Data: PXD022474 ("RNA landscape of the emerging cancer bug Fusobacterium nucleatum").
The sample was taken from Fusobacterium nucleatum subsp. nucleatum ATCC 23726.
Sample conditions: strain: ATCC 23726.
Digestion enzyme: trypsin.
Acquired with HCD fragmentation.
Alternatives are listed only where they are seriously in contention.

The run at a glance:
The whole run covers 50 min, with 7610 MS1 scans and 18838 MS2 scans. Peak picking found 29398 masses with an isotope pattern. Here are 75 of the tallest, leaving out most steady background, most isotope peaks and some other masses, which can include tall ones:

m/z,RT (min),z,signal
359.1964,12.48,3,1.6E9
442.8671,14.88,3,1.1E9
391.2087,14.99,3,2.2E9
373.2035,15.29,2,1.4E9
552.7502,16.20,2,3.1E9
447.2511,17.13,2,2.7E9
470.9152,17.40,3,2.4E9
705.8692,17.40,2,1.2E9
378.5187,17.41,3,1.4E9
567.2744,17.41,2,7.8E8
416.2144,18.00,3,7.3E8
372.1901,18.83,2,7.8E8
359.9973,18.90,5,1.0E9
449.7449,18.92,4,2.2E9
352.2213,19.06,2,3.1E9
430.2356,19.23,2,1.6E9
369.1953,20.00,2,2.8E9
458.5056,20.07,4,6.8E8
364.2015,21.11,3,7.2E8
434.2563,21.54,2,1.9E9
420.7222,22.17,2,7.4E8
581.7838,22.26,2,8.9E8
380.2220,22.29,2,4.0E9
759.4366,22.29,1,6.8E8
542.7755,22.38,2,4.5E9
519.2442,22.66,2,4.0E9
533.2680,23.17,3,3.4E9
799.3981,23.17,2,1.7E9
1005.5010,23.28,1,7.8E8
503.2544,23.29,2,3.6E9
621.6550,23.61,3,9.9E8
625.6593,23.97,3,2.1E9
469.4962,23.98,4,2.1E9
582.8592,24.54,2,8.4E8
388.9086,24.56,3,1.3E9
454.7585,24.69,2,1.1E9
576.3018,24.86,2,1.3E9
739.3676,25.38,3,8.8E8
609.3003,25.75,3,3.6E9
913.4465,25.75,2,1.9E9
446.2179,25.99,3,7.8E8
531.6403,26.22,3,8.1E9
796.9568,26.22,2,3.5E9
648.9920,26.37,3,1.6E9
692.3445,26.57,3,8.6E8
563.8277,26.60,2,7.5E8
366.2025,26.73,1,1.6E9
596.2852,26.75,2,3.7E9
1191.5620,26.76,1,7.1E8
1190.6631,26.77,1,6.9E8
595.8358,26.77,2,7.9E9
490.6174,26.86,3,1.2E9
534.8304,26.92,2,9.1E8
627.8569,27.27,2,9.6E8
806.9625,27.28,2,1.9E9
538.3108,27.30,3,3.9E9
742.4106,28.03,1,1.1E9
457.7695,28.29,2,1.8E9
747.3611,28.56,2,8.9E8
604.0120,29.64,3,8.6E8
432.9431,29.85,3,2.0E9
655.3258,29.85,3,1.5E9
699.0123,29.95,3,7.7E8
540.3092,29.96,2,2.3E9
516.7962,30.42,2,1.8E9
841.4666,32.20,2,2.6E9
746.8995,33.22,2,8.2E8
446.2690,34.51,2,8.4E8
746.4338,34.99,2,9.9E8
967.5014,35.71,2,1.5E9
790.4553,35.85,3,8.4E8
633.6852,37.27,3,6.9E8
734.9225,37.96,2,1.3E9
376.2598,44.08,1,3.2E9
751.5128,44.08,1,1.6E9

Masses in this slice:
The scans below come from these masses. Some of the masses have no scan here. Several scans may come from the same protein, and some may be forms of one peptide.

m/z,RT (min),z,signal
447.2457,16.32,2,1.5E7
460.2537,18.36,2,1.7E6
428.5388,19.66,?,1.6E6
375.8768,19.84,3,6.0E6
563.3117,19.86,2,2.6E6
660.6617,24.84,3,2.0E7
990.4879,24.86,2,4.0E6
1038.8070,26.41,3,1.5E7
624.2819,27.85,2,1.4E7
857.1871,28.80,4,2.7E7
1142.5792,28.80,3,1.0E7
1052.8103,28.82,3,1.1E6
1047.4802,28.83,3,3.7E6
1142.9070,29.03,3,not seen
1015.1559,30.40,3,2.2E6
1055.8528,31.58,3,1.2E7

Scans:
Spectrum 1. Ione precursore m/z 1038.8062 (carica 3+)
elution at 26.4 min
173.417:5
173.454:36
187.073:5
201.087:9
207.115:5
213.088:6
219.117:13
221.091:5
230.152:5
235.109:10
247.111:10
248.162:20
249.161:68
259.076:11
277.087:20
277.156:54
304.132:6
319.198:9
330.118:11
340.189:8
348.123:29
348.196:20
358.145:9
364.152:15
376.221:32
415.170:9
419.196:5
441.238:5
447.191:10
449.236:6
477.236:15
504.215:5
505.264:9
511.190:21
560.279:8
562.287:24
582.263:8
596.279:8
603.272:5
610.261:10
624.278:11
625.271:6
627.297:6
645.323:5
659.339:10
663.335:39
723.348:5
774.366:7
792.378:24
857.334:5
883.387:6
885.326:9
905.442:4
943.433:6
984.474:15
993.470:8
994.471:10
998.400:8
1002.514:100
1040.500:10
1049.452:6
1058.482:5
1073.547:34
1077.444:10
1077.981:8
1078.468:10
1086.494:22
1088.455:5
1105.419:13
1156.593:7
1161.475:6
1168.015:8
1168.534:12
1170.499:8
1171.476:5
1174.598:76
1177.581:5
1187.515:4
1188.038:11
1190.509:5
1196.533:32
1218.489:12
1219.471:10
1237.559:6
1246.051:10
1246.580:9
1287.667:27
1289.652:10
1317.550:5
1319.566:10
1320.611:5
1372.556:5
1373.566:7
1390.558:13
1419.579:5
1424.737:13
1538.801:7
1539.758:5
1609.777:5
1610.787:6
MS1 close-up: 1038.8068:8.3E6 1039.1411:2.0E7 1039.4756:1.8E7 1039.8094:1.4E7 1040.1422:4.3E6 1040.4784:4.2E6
Explained peaks:
y2 +TK 248.162
y3 +A 319.198
y4 +G 376.221
y5 +E 505.264
y6 +G 562.287
y7 +T 663.335
y8 +E 792.378
y9 +I 905.442
y10 +P 1002.514
y11 +A 1073.547
y12 +T 1174.598
y13 +I 1287.667
y14 +H 1424.737
y15 +N 1538.801
y19²⁺ 993.470
y21²⁺ +GE 1086.494
y22²⁺ +Y 1168.015
y23²⁺ +G 1196.533
y24²⁺ +V 1246.051
y25²⁺ +M(ox) 1319.566
b2 +IY 277.156
b3 +A 348.196
b4 +E 477.236
b5 +M(ox) 624.278
b6 +V 723.348
b8 +GY 943.433
b12 1390.558
y2-H2O 230.152
y7-H2O 645.323
y8-H2O 774.366
y12-H2O 1156.593
y19-H2O²⁺ 984.474
y20-NH3²⁺ 1049.452
y21-NH3²⁺ 1077.981
y23-H2O²⁺ 1187.515
y23-NH3²⁺ 1188.038
y24-NH3²⁺ 1237.559
b6-CH4SO 659.339
b12-H2O 1372.556
a2 249.161
a5 596.279
internal GE 187.073
internal AE 201.087
internal YA-CO 207.115
internal M(ox)V-CO 219.117
internal GY 221.091
internal YA 235.109
internal M(ox)V 247.111
internal EM(ox)-H2O 259.076
internal EM(ox) 277.087
internal M(ox)VG 304.132
internal PIE 340.189
internal AEM(ox) 348.123
internal YAE 364.152
internal PIET 441.238
internal AEM(ox)V 447.191
internal YAEM(ox) 511.190
internal PIETGE 627.297
b12-H2O M+1 1373.566
First choice: IYAEM(ox)VGYGETC(cam)DANHITAPIETGEGATK [firm]

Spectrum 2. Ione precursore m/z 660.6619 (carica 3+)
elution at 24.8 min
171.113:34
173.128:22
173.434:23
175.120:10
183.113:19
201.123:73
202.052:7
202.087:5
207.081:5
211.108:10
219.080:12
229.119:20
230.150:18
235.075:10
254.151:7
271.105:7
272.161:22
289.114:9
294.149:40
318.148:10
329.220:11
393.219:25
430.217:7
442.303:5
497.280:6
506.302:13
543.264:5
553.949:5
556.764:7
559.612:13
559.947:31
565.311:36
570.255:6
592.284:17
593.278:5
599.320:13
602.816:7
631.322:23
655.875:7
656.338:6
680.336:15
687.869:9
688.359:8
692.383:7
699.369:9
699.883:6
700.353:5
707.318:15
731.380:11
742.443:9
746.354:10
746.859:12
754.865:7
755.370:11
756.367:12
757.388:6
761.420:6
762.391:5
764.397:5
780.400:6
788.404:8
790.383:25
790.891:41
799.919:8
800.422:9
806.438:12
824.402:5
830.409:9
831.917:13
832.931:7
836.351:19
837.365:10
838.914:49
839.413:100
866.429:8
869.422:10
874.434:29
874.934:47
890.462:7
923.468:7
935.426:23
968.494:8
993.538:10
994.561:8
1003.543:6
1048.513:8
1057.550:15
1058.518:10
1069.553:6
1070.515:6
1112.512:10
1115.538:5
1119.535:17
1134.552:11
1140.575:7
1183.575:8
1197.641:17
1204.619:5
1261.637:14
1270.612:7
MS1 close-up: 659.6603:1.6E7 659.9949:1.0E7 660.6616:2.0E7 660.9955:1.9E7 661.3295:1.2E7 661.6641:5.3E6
Explained peaks:
y2 +M(ox)K 294.149
y3 +V 393.219
y4 +I 506.302
y7 +NSV 806.438
y10 +GGH 1057.550
y11 +F 1204.619
y11²⁺ 602.816
y12 +G 1261.637
y12²⁺ 631.322
y13²⁺ +L 687.869
y14²⁺ +S 731.380
y15²⁺ +N 788.404
y16²⁺ +S 831.917
b2 +VA 171.113
b3 +M(ox) 318.148
y2-CH4SO 230.150
y3-CH4SO 329.220
y4-CH4SO 442.303
y7-CH4SO 742.443
y12-CH4SO 1197.641
y12-CH4SO²⁺ 599.320
y16-CH4SO²⁺ 799.919
b3-CH4SO 254.151
y16-CH4SO²⁺ M+1 800.422
First choice: VAM(ox)SNSLGFGGHNSVIVM(ox)K [firm]

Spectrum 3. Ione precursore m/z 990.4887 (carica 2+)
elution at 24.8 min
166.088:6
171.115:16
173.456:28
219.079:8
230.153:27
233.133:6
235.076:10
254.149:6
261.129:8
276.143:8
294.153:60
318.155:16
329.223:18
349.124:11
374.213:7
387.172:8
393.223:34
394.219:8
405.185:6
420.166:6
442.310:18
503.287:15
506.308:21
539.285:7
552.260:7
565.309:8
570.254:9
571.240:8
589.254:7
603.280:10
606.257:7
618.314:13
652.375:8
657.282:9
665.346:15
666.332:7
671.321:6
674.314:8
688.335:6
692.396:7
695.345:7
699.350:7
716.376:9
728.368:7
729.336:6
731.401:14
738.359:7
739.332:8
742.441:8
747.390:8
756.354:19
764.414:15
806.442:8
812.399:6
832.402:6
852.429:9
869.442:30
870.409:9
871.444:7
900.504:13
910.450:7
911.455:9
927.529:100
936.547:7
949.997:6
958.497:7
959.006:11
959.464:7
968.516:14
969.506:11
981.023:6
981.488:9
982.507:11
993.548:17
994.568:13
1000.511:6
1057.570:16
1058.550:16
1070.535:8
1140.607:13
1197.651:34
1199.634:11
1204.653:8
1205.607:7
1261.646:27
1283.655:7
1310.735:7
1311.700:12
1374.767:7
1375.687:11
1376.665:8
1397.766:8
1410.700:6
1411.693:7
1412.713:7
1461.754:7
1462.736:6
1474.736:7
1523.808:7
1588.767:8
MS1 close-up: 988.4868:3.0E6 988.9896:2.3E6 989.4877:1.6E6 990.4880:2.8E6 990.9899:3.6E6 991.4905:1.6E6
The same neutral mass as scan 2, at another charge and at about the same time. The peaks in common include scan 2's b2, b3, y2, y3, y4, y7, y10 and y12.
Explained peaks:
y2 +M(ox)K 294.153
y3 +V 393.223
y4 +I 506.308
y6 +SV 692.396
y7 +N 806.442
y9 +GH 1000.511
y10 +G 1057.570
y12 +GF 1261.646
y14 +SL 1461.754
b2 +VA 171.115
b3 +M(ox) 318.155
b4 +S 405.185
b6 +NS 606.257
y2-CH4SO 230.153
y3-CH4SO 329.223
y9-H2O 982.507
y12-CH4SO 1197.651
y13-CH4SO 1310.735
y14-CH4SO 1397.766
b4-H2O 387.172
b15-NH3²⁺ 729.336
parent-CH4SO²⁺ 958.497
parent-H2O²⁺ 981.488
parent-CH4SO²⁺ M+1 959.006
First choice: VAM(ox)SNSLGFGGHNSVIVM(ox)K [firm]

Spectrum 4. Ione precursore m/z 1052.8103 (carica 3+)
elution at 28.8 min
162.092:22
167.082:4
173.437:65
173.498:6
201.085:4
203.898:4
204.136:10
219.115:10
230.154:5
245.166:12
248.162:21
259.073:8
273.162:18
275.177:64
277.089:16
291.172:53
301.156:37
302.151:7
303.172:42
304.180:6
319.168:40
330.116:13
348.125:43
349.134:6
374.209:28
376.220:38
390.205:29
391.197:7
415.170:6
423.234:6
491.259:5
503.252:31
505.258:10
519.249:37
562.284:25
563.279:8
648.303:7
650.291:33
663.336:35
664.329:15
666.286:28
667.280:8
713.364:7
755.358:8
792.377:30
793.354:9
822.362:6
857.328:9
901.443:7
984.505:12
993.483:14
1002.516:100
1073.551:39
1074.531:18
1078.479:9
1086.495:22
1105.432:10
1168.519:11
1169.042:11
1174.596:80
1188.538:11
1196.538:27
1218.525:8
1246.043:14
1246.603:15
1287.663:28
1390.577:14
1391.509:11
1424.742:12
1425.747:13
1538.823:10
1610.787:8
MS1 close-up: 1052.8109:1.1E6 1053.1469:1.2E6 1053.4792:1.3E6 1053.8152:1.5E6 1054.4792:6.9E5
Compared with scan 1, this peptide measures about 42.01 Da heavier. Recurring here: scan 1's y10, y11, y12, y13, y14, y19²⁺, y21²⁺ and y23²⁺. Moved by the same mass: scan 1's b2 to 319.168, b3 to 390.205, b4 to 519.249, b5 to 666.286.
Explained peaks:
y2 +TK 248.162
y4 +GA 376.220
y5 +E 505.258
y6 +G 562.284
y7 +T 663.336
y8 +E 792.377
y10 +PI 1002.516
y11 +A 1073.551
y12 +T 1174.596
y13 +I 1287.663
y14 +H 1424.742
y19²⁺ 993.483
y21²⁺ +GE 1086.495
y23²⁺ +GY 1196.538
b2 +(ac)-IY 319.168
b3 +A 390.205
b4 +E 519.249
b5 +M(ox) 666.286
b7 +VG 822.362
y2-H2O 230.154
y10-H2O 984.505
b2-H2O 301.156
a2 291.172
internal AEM(ox)-H2O 330.116
internal AEM(ox) 348.125
internal HITA 423.234
y14 M+1 1425.747
First choice: (ac)-IYAEM(ox)VGYGETC(cam)DANHITAPIETGEGATK [good]

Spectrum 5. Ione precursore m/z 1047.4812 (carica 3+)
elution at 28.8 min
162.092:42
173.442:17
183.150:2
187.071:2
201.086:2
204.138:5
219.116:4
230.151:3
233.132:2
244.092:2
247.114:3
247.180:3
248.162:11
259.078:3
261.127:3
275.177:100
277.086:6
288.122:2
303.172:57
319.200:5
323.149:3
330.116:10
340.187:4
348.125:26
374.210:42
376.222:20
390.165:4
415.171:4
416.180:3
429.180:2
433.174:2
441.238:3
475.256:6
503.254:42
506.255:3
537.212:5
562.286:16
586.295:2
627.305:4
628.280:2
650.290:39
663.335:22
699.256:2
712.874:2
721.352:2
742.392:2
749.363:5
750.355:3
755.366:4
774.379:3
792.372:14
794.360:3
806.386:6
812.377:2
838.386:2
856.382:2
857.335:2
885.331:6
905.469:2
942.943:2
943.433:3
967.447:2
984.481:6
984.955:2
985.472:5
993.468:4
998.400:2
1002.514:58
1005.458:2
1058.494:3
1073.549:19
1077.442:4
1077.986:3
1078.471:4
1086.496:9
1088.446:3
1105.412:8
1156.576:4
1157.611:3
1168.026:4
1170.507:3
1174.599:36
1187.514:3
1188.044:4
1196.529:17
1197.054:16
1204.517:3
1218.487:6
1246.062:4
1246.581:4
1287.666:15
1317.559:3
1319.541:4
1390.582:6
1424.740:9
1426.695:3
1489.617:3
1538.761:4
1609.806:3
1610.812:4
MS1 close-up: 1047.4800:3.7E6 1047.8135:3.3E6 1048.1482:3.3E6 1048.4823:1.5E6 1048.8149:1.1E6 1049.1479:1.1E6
Compared with scan 1, the neutral mass is about 26.02 Da heavier. The peaks in common include that scan's y12, y13, y14, y19²⁺, y21²⁺, y22²⁺, y23²⁺ and y24²⁺. Moved by the same mass: scan 1's b4 to 503.254, b5 to 650.290, b6 to 749.363.
Explained peaks:
y2 +TK 248.162
y3 +A 319.200
y4 +G 376.222
y6 +GE 562.286
y7 +T 663.335
y8 +E 792.372
y9 +I 905.469
y10 +P 1002.514
y11 +A 1073.549
y12 +T 1174.599
y13 +I 1287.666
y14 +H 1424.740
y14²⁺ 712.874
y15 +N 1538.761
y16 +A 1609.806
y18²⁺ +C(cam)D 942.943
y19²⁺ +T 993.468
y21²⁺ +GE 1086.496
y22²⁺ +Y 1168.026
y23²⁺ +G 1196.529
y24²⁺ +V 1246.062
b2 +(+26)-IY 303.172
b3 +A 374.210
b4 +E 503.254
b5 +M(ox) 650.290
b6 +V 749.363
b7 +G 806.386
y2-H2O 230.151
y10-H2O 984.481
y10-NH3 985.472
y12-H2O 1156.576
y19-NH3²⁺ 984.955
y21-NH3²⁺ 1077.986
y23-H2O²⁺ 1187.514
y23-NH3²⁺ 1188.044
a2 275.177
a4 475.256
internal GE 187.071
internal AE 201.086
internal M(ox)V-CO 219.116
internal GEG 244.092
internal M(ox)V 247.114
internal EM(ox)-H2O 259.078
internal EM(ox) 277.086
internal GET 288.122
internal ANH 323.149
internal PIE 340.187
internal AEM(ox) 348.125
internal EM(ox)VG 433.174
internal PIET 441.238
internal PIETGE 627.305
y16 M+1 1610.812
First choice: (+26)-IYAEM(ox)VGYGETC(cam)DANHITAPIETGEGATK [good]

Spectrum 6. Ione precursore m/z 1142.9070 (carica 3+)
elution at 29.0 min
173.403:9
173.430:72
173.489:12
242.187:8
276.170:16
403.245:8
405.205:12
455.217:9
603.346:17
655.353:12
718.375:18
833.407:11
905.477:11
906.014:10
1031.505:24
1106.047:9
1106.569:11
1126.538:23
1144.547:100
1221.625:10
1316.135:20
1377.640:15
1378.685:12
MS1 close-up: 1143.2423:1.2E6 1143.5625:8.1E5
Explained peaks:
y2 +TR 276.170
y3 +E 405.205
y5 +VV 603.346
y6 +D 718.375
y7 +N(deam) 833.407
y9 +PT 1031.505
y13 1377.640
internal PLED 455.217
First choice: AALKDANIPLEDVTYINAHGTSTPTN(deam)DVVETR [tentative]

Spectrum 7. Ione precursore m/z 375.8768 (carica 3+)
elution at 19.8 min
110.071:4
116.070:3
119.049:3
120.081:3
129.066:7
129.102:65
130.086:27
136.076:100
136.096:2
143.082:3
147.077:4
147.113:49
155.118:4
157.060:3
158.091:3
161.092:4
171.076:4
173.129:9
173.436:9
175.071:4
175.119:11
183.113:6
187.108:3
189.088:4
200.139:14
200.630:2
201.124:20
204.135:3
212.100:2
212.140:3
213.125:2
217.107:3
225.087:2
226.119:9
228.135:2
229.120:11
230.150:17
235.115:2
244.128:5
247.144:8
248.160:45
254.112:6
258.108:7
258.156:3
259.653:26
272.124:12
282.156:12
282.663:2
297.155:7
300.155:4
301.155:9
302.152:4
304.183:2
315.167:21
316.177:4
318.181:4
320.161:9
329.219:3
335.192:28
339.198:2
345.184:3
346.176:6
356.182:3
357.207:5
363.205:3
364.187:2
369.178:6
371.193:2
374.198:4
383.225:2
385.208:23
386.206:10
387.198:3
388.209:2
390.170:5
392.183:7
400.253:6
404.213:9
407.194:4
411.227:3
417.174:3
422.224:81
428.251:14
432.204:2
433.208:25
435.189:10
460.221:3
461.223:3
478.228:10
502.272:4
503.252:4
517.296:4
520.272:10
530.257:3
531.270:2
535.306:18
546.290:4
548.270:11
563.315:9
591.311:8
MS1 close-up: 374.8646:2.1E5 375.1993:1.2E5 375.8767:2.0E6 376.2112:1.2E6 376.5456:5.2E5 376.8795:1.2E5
Explained peaks:
y1 +K 147.113
y2 +T 248.160
y3 +S 335.192
y4 +S 422.224
y5 +I 535.306
b2 +AK 200.139
b3 +D 315.167
b4 +L 428.251
b5 +Y 591.311
y1-H2O 129.102
y1-NH3 130.086
y2-H2O 230.150
y2-NH3²⁺ 116.070
y4-H2O 404.213
y5-H2O 517.296
b2-NH3 183.113
b3-H2O 297.155
b4-NH3 411.227
a4 400.253
parent²⁺ 563.315
internal SS-CO 147.077
internal SS-H2O 157.060
internal ST-CO 161.092
internal ST-H2O 171.076
internal IS-CO 173.129
internal SS 175.071
internal ST 189.088
internal IS 201.124
internal DL 229.120
internal KD 244.128
internal YIS-H2O 346.176
internal YIS 364.187
internal DLY 392.183
imm. Y 136.076
First choice: AKDLYISSTK [firm]

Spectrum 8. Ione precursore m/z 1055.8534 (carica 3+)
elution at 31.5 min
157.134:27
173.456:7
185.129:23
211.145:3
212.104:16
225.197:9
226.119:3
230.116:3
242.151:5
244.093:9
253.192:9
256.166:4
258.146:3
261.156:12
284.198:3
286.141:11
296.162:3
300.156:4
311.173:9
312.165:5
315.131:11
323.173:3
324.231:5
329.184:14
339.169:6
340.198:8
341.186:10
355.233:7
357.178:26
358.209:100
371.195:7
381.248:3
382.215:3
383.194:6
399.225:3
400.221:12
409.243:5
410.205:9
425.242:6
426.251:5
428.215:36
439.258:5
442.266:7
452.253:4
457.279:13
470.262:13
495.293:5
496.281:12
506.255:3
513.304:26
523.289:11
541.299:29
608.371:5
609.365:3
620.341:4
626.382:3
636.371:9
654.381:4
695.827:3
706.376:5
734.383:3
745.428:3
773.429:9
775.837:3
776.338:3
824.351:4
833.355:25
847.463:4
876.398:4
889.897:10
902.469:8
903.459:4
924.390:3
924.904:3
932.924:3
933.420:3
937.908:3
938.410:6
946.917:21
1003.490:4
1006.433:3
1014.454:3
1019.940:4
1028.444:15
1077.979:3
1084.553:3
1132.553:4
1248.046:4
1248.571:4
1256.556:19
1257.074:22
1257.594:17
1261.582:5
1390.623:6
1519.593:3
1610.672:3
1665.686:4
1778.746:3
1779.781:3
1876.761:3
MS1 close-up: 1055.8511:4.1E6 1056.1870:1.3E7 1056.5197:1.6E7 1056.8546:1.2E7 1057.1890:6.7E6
Explained peaks:
y2 +NK 261.156
y3 +P 358.209
y4 +V 457.279
y5 +Y 620.341
y6 +N 734.383
y7 +L 847.463
b2 +AI 185.129
b3 +A 256.166
b4 +D 371.195
b5 +G 428.215
b6 +I 541.299
b7 +I 654.381
y3-H2O 340.198
y3-NH3 341.186
b5-H2O 410.205
b6-H2O 523.289
b7-H2O 636.371
a2 157.134
a5 400.221
a6 513.304
internal ADG 244.093
internal GII 284.198
internal DGI 286.141
internal PPT 296.162
internal IAD 300.156
internal VPN 311.173
internal IIP 324.231
internal TIN 329.184
internal IADG 357.178
internal GIIP 381.248
internal DGII 399.225
internal IPPT 409.243
internal TINL 442.266
First choice: AIADGIIPPTINLHETEEEC(cam)DLNYVPNK [good]

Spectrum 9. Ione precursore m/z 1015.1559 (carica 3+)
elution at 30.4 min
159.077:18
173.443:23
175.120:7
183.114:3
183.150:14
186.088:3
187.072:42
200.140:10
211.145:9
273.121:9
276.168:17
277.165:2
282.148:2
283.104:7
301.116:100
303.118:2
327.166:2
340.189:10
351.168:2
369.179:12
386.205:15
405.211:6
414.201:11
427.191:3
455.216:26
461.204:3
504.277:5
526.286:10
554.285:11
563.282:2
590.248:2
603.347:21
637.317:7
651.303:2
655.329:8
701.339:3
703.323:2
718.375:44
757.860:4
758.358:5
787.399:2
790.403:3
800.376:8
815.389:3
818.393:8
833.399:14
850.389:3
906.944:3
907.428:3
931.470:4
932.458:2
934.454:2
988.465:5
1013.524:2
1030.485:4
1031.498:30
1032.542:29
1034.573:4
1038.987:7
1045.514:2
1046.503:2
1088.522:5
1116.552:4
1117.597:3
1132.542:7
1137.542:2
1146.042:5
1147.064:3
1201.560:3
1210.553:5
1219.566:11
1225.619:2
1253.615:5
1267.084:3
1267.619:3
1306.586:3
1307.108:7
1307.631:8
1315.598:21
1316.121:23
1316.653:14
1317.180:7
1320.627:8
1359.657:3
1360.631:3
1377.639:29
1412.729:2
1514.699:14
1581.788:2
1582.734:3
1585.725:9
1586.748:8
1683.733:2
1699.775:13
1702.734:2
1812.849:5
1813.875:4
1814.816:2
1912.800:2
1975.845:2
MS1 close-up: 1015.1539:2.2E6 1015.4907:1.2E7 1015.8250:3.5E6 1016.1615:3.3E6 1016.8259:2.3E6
Explained peaks:
y1 +R 175.120
y2 +T 276.168
y3 +E 405.211
y4 +V 504.277
y5 +V 603.347
y6 +D 718.375
y7 +N(deam) 833.399
y8 +T 934.454
y9 +P 1031.498
y10 +T 1132.542
y11 +S 1219.566
y12 +T 1320.627
y13 +G 1377.639
y14 +H 1514.699
y14²⁺ 757.860
y15 +A 1585.725
y16 +N 1699.775
y16²⁺ 850.389
y17 +I 1812.849
y17²⁺ 906.944
y18²⁺ +Y 988.465
y19²⁺ +T 1038.987
y20²⁺ +V 1088.522
y21²⁺ +D 1146.042
y22²⁺ +E 1210.553
y23²⁺ +L 1267.084
b2 +DA 187.072
b3 +N 301.116
b4 +I 414.201
y6-NH3 701.339
y7-H2O 815.389
y11-H2O 1201.560
y13-H2O 1359.657
y13-NH3 1360.631
y19-NH3²⁺ 1030.485
y21-NH3²⁺ 1137.542
y24-NH3²⁺ 1307.108
b3-H2O 283.104
b20-H2O²⁺ 1046.503
a2 159.077
a3 273.121
a4 386.205
internal IP-CO 183.150
internal AN 186.088
internal IP 211.145
internal PLE 340.189
internal PLED 455.216
internal PLEDV 554.285
internal PLEDVT 655.329
y14²⁺ M+1 758.358
First choice: DANIPLEDVTYINAHGTSTPTN(deam)DVVETR [firm]

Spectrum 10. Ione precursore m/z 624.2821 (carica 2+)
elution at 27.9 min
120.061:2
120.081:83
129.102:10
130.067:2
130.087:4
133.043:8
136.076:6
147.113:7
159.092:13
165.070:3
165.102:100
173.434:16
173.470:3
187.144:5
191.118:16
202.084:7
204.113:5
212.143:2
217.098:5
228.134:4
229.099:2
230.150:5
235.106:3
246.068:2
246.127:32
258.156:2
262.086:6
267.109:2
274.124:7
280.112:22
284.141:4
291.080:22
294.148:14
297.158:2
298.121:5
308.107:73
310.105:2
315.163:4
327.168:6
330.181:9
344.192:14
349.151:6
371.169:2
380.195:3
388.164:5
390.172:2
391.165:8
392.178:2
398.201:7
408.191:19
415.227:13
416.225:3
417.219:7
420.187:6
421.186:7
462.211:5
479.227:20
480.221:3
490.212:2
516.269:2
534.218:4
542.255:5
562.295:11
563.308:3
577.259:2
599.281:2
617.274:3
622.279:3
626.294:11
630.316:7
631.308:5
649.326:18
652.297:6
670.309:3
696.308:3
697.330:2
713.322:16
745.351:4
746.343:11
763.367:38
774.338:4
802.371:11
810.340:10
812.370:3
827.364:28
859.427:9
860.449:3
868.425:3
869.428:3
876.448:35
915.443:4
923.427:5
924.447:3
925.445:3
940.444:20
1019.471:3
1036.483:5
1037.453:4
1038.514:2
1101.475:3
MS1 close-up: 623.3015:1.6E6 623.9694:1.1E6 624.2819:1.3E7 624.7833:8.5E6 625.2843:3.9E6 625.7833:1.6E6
Explained peaks:
y1 +K 147.113
y2 +M(ox) 294.148
y3 +N 408.191
y4 +A 479.227
y5 +F 626.294
y6 +S 713.322
y7 +N 827.364
y8 +I 940.444
b2 +FC(cam) 308.107
b3 +I 421.186
y1-H2O 129.102
y1-NH3 130.087
y2-CH4SO 230.150
y3-CH4SO 344.192
y3-NH3 391.165
y4-CH4SO 415.227
y4-NH3 462.211
y5-CH4SO 562.295
y6-CH4SO 649.326
y6-NH3 696.308
y7-CH4SO 763.367
y7-NH3 810.340
y8-NH3 923.427
y9-CH4SO 1036.483
b9-CH4SO 1037.453
a2 280.112
internal INS 315.163
internal NSF 349.151
internal C(cam)IN 388.164
internal NSFA 420.187
imm. F 120.081
imm. C(cam) 133.043
First choice: FC(cam)INSFANM(ox)K [firm]

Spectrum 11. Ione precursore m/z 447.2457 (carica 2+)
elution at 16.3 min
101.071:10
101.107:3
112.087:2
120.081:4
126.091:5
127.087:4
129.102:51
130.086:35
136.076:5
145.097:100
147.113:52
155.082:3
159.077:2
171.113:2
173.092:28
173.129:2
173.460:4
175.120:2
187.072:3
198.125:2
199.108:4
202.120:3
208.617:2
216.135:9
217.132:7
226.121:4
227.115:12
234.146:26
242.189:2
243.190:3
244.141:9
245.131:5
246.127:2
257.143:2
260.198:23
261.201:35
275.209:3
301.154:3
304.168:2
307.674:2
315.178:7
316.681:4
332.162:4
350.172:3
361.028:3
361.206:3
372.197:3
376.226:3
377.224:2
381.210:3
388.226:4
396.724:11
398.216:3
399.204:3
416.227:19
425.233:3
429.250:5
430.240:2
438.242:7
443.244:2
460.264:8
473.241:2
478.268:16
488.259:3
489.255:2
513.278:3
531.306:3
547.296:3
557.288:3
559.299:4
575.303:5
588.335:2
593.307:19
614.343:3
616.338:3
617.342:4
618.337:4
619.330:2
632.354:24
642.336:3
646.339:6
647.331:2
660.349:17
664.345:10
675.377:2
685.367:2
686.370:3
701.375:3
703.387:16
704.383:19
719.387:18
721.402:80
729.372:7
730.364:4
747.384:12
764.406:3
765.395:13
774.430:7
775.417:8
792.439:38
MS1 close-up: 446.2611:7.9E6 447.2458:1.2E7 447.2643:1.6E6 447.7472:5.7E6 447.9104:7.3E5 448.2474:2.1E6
Explained peaks:
y1 +K 147.113
y2 +S 234.146
y3 +F 381.210
y4 +P 478.268
y6 +SR 721.402
y6²⁺ 361.206
y7 +A 792.439
y7²⁺ 396.724
b2 +TA 173.092
b4 +SR 416.227
b4²⁺ 208.617
b5 +P 513.278
b5²⁺ 257.143
b6 +F 660.349
b7 +S 747.384
y1-H2O 129.102
y1-NH3 130.086
y2-H2O 216.135
y5-NH3 617.342
y6-H2O 703.387
y6-NH3 704.383
y7-H2O 774.430
y7-NH3 775.417
b2-H2O 155.082
b4-H2O 398.216
b4-NH3 399.204
b6-H2O 642.336
b7-H2O 729.372
a2 145.097
a6 632.354
a7 719.387
parent-H2O²⁺ 438.242
internal AS 159.077
internal SR 244.141
internal PF 245.131
internal ASR 315.178
internal PFS 332.162
imm. K 101.107
imm. R-NH3 112.087
imm. F 120.081
First choice: TASRPFSK [firm]

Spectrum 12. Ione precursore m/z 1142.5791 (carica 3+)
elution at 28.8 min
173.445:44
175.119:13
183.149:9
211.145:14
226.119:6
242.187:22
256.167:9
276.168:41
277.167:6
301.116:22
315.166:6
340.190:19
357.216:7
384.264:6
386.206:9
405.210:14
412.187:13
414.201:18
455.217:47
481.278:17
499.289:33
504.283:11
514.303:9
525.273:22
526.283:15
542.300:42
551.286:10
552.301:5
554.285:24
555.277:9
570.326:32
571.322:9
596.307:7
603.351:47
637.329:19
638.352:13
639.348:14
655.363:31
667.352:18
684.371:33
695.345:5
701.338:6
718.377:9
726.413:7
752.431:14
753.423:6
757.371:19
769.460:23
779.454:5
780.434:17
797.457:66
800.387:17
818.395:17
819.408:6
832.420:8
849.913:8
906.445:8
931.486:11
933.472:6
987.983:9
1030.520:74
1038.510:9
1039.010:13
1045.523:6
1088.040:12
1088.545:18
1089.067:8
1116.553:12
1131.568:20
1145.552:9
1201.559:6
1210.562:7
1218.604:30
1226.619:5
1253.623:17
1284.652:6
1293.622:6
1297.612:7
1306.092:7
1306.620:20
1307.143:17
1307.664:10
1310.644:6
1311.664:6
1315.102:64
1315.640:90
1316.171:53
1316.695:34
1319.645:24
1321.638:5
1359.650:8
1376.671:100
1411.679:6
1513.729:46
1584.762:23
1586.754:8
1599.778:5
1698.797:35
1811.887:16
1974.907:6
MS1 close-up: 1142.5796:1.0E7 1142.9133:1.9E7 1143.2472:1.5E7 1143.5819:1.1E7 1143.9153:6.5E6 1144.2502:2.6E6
Against scan 9, this peptide measures about 382.27 Da heavier. Shared peaks include that scan's y1, y2, y3, y4, y5 and y6.
Explained peaks:
y1 +R 175.119
y2 +T 276.168
y3 +E 405.210
y4 +V 504.283
y5 +V 603.351
y6 +D 718.377
y7 +N 832.420
y8 +T 933.472
y9 +P 1030.520
y10 +T 1131.568
y11 +S 1218.604
y12 +T 1319.645
y13 +G 1376.671
y14 +H 1513.729
y14²⁺ 757.371
y15 +A 1584.762
y16 +N 1698.797
y16²⁺ 849.913
y17 +I 1811.887
y17²⁺ 906.445
y18²⁺ +Y 987.983
y19²⁺ +T 1038.510
y20²⁺ +V 1088.040
y21²⁺ +D 1145.552
b3 +AAL 256.167
b4 +K 384.264
b5 +D 499.289
b6 +A 570.326
b7 +N 684.371
b8 +I 797.457
y6-NH3 701.338
y11-NH3 1201.559
y13-NH3 1359.650
y24-NH3²⁺ 1306.620
b5-H2O 481.278
b7-NH3 667.352
b8-H2O 779.454
b8-NH3 780.434
b20-NH3²⁺ 1045.523
a8 769.460
internal IP-CO 183.149
internal IP 211.145
internal LK 242.187
internal DAN 301.116
internal KDA 315.166
internal PLE 340.190
internal LKD 357.216
internal DANI 414.201
internal PLED 455.217
internal PLEDV 554.285
y19²⁺ M+1 1039.010
y20²⁺ M+1 1088.545
First choice: AALKDANIPLEDVTYINAHGTSTPTNDVVETR [firm]

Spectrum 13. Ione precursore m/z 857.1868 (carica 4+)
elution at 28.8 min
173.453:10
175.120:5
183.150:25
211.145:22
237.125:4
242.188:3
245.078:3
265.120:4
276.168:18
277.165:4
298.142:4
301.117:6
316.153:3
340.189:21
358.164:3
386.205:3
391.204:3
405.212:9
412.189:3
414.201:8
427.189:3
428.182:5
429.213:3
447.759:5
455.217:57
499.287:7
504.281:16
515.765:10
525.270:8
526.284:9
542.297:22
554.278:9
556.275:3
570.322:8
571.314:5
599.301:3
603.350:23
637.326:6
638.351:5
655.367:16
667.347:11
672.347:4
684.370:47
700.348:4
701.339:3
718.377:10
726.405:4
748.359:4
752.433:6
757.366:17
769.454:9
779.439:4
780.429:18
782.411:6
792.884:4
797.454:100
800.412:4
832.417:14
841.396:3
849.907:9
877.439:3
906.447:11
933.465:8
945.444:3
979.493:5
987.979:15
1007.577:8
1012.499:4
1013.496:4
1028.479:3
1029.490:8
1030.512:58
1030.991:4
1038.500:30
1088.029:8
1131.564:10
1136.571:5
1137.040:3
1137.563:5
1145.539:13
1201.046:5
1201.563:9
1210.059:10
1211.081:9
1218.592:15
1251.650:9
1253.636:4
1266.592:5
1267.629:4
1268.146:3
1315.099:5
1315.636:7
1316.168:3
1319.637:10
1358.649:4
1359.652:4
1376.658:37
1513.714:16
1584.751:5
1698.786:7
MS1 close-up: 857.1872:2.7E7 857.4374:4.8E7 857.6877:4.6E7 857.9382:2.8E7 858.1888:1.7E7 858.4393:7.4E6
The same neutral mass as scan 12, at another charge and at about the same time. The peaks in common include scan 12's y15, y16, y16²⁺, y17²⁺, y18²⁺, y19²⁺, y20²⁺ and y21²⁺.
Explained peaks:
y1 +R 175.120
y2 +T 276.168
y3 +E 405.212
y4 +V 504.281
y5 +V 603.350
y6 +D 718.377
y7 +N 832.417
y8 +T 933.465
y9 +P 1030.512
y9²⁺ 515.765
y10 +T 1131.564
y11 +S 1218.592
y12 +T 1319.637
y13 +G 1376.658
y14 +H 1513.714
y14²⁺ 757.366
y15 +A 1584.751
y15²⁺ 792.884
y16 +N 1698.786
y16²⁺ 849.907
y17²⁺ +I 906.447
y18²⁺ +Y 987.979
y19²⁺ +T 1038.500
y20²⁺ +V 1088.029
y21²⁺ +D 1145.539
y22²⁺ +E 1210.059
y23²⁺ +L 1266.592
b5 499.287
b6 +A 570.322
b7 +N 684.370
b8 +I 797.454
b9²⁺ +P 447.759
b10 +L 1007.577
b12 +ED 1251.650
b14²⁺ +VT 726.405
y6-NH3 701.339
y9-H2O 1012.499
y9-NH3 1013.496
y11-NH3 1201.563
y13-H2O 1358.649
y13-NH3 1359.652
y14-H2O²⁺ 748.359
y16-NH3²⁺ 841.396
y19-H2O²⁺ 1029.490
y21-NH3²⁺ 1137.040
y22-H2O²⁺ 1201.046
b7-NH3 667.347
b8-H2O 779.439
b8-NH3 780.429
a8 769.454
internal IP-CO 183.150
internal IP 211.145
internal TY-CO 237.125
internal LK 242.188
internal ED 245.078
internal TY 265.120
internal DVT 316.153
internal PLE 340.189
internal DANI 414.201
internal PLED 455.217
internal PLEDV 554.278
First choice: AALKDANIPLEDVTYINAHGTSTPTNDVVETR [firm]

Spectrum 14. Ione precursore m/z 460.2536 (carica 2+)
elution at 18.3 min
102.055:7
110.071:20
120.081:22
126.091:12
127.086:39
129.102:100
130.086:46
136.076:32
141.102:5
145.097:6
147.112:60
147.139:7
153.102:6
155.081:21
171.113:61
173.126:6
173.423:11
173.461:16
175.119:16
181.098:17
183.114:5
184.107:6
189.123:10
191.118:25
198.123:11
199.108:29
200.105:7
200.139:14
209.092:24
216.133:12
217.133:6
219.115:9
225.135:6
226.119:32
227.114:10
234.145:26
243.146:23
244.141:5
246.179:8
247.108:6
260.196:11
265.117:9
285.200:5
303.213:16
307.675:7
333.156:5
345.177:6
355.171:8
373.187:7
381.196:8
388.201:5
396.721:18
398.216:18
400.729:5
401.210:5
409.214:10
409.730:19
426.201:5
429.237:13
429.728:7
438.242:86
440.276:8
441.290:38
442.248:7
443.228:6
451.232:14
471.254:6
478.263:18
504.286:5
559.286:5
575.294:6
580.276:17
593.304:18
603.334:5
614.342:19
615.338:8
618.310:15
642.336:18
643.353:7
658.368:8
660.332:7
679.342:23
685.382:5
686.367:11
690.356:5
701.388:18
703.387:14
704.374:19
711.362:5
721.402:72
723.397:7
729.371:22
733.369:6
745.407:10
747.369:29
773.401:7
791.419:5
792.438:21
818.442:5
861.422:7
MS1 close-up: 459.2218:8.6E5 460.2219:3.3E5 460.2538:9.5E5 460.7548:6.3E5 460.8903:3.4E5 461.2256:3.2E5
Relative to scan 11, the neutral mass is about 26.02 Da heavier. Recurring here: scan 11's y1, y2, y4, y6, y7 and y7²⁺. Moved by the same mass: that scan's b2 to 199.108, b4 to 442.248, b6 to 686.367, b7 to 773.401.
Explained peaks:
y1 +K 147.112
y2 +S 234.145
y4 +PF 478.263
y6 +SR 721.402
y7 +A 792.438
y7²⁺ 396.721
b2 +(+26)-TA 199.108
b4 +SR 442.248
b6 +PF 686.367
b7 +S 773.401
y1-H2O 129.102
y1-NH3 130.086
y2-H2O 216.133
y6-H2O 703.387
y6-NH3 704.374
y7-NH3²⁺ 388.201
b2-H2O 181.098
a2 171.113
a6 658.368
imm. F 120.081
First choice: (+26)-TASRPFSK [good]

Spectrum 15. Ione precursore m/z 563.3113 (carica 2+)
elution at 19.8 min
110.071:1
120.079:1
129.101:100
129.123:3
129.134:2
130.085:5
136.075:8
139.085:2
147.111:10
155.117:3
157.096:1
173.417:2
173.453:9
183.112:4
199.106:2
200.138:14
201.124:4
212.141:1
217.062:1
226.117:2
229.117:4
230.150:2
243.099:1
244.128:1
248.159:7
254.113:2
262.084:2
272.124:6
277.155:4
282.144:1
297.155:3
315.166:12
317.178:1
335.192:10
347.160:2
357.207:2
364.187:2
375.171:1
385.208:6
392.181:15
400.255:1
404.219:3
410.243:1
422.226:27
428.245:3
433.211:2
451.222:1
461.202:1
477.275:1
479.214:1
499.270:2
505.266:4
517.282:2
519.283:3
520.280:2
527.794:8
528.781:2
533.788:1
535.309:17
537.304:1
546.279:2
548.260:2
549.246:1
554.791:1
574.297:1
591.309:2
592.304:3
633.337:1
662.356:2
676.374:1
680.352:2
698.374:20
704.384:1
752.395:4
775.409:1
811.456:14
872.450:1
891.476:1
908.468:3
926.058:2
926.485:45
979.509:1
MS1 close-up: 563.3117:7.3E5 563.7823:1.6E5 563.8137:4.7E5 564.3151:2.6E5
Same neutral mass as scan 7, in a different charge state and at about the same time. The peaks in common include that scan's b3, b4, b5, y1, y2, y3, y4 and y5.
Explained peaks:
y1 +K 147.111
y2 +T 248.159
y3 +S 335.192
y4 +S 422.226
y5 +I 535.309
y6 +Y 698.374
y7 +L 811.456
y8 +D 926.485
y9²⁺ +K 527.794
b2 +AK 200.138
b3 +D 315.166
b4 +L 428.245
b5 +Y 591.309
b6 +I 704.384
b9 +SST 979.509
y1-H2O 129.101
y1-NH3 130.085
y2-H2O 230.150
y3-H2O 317.178
y4-H2O 404.219
y6-H2O 680.352
y8-H2O 908.468
y9-NH3²⁺ 519.283
b2-NH3 183.112
b3-H2O 297.155
b4-H2O 410.243
b5-NH3 574.297
a4 400.255
parent-NH3²⁺ 554.791
internal IS 201.124
internal DL 229.117
internal KD 244.128
internal LY 277.155
internal YIS 364.187
internal DLY 392.181
internal YISS 451.222
internal DLYI 505.266
internal KDLY 520.280
imm. Y 136.075
First choice: AKDLYISSTK [firm]

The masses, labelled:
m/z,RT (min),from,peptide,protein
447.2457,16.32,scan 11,TASRPFSK,fabF
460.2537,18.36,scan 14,(+26)-TASRPFSK,fabF
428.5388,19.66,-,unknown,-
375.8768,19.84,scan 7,AKDLYISSTK,fabF
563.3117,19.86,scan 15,AKDLYISSTK,fabF
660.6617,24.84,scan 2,VAM(ox)SNSLGFGGHNSVIVM(ox)K,fabF
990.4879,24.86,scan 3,VAM(ox)SNSLGFGGHNSVIVM(ox)K,fabF
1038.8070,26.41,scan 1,IYAEM(ox)VGYGETC(cam)DANHITAPIETGEGATK,fabF
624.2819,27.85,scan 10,FC(cam)INSFANM(ox)K,fabF
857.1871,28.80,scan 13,AALKDANIPLEDVTYINAHGTSTPTNDVVETR,fabF
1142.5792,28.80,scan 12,AALKDANIPLEDVTYINAHGTSTPTNDVVETR,fabF
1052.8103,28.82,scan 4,(ac)-IYAEM(ox)VGYGETC(cam)DANHITAPIETGEGATK,fabF
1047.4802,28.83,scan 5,(+26)-IYAEM(ox)VGYGETC(cam)DANHITAPIETGEGATK,fabF
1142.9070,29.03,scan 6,AALKDANIPLEDVTYINAHGTSTPTN(deam)DVVETR (uncertain),"fabF, if the peptide is right"
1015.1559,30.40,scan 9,DANIPLEDVTYINAHGTSTPTN(deam)DVVETR,fabF
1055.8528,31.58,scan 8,AIADGIIPPTINLHETEEEC(cam)DLNYVPNK,fabF

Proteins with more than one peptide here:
- Scans 1, 2, 3, 4, 5, 7, 8, 9, 10, 11, 12, 13, 14 and 15: 8 peptides of 3-oxoacyl-[acyl-carrier-protein] synthase 2 (fabF, D5RC74). These scans cover residues 197-206, 217-224, 253-281, 285-316, 326-335, 356-383 and 391-409 of its 413 residues. Scan 6 may belong here too.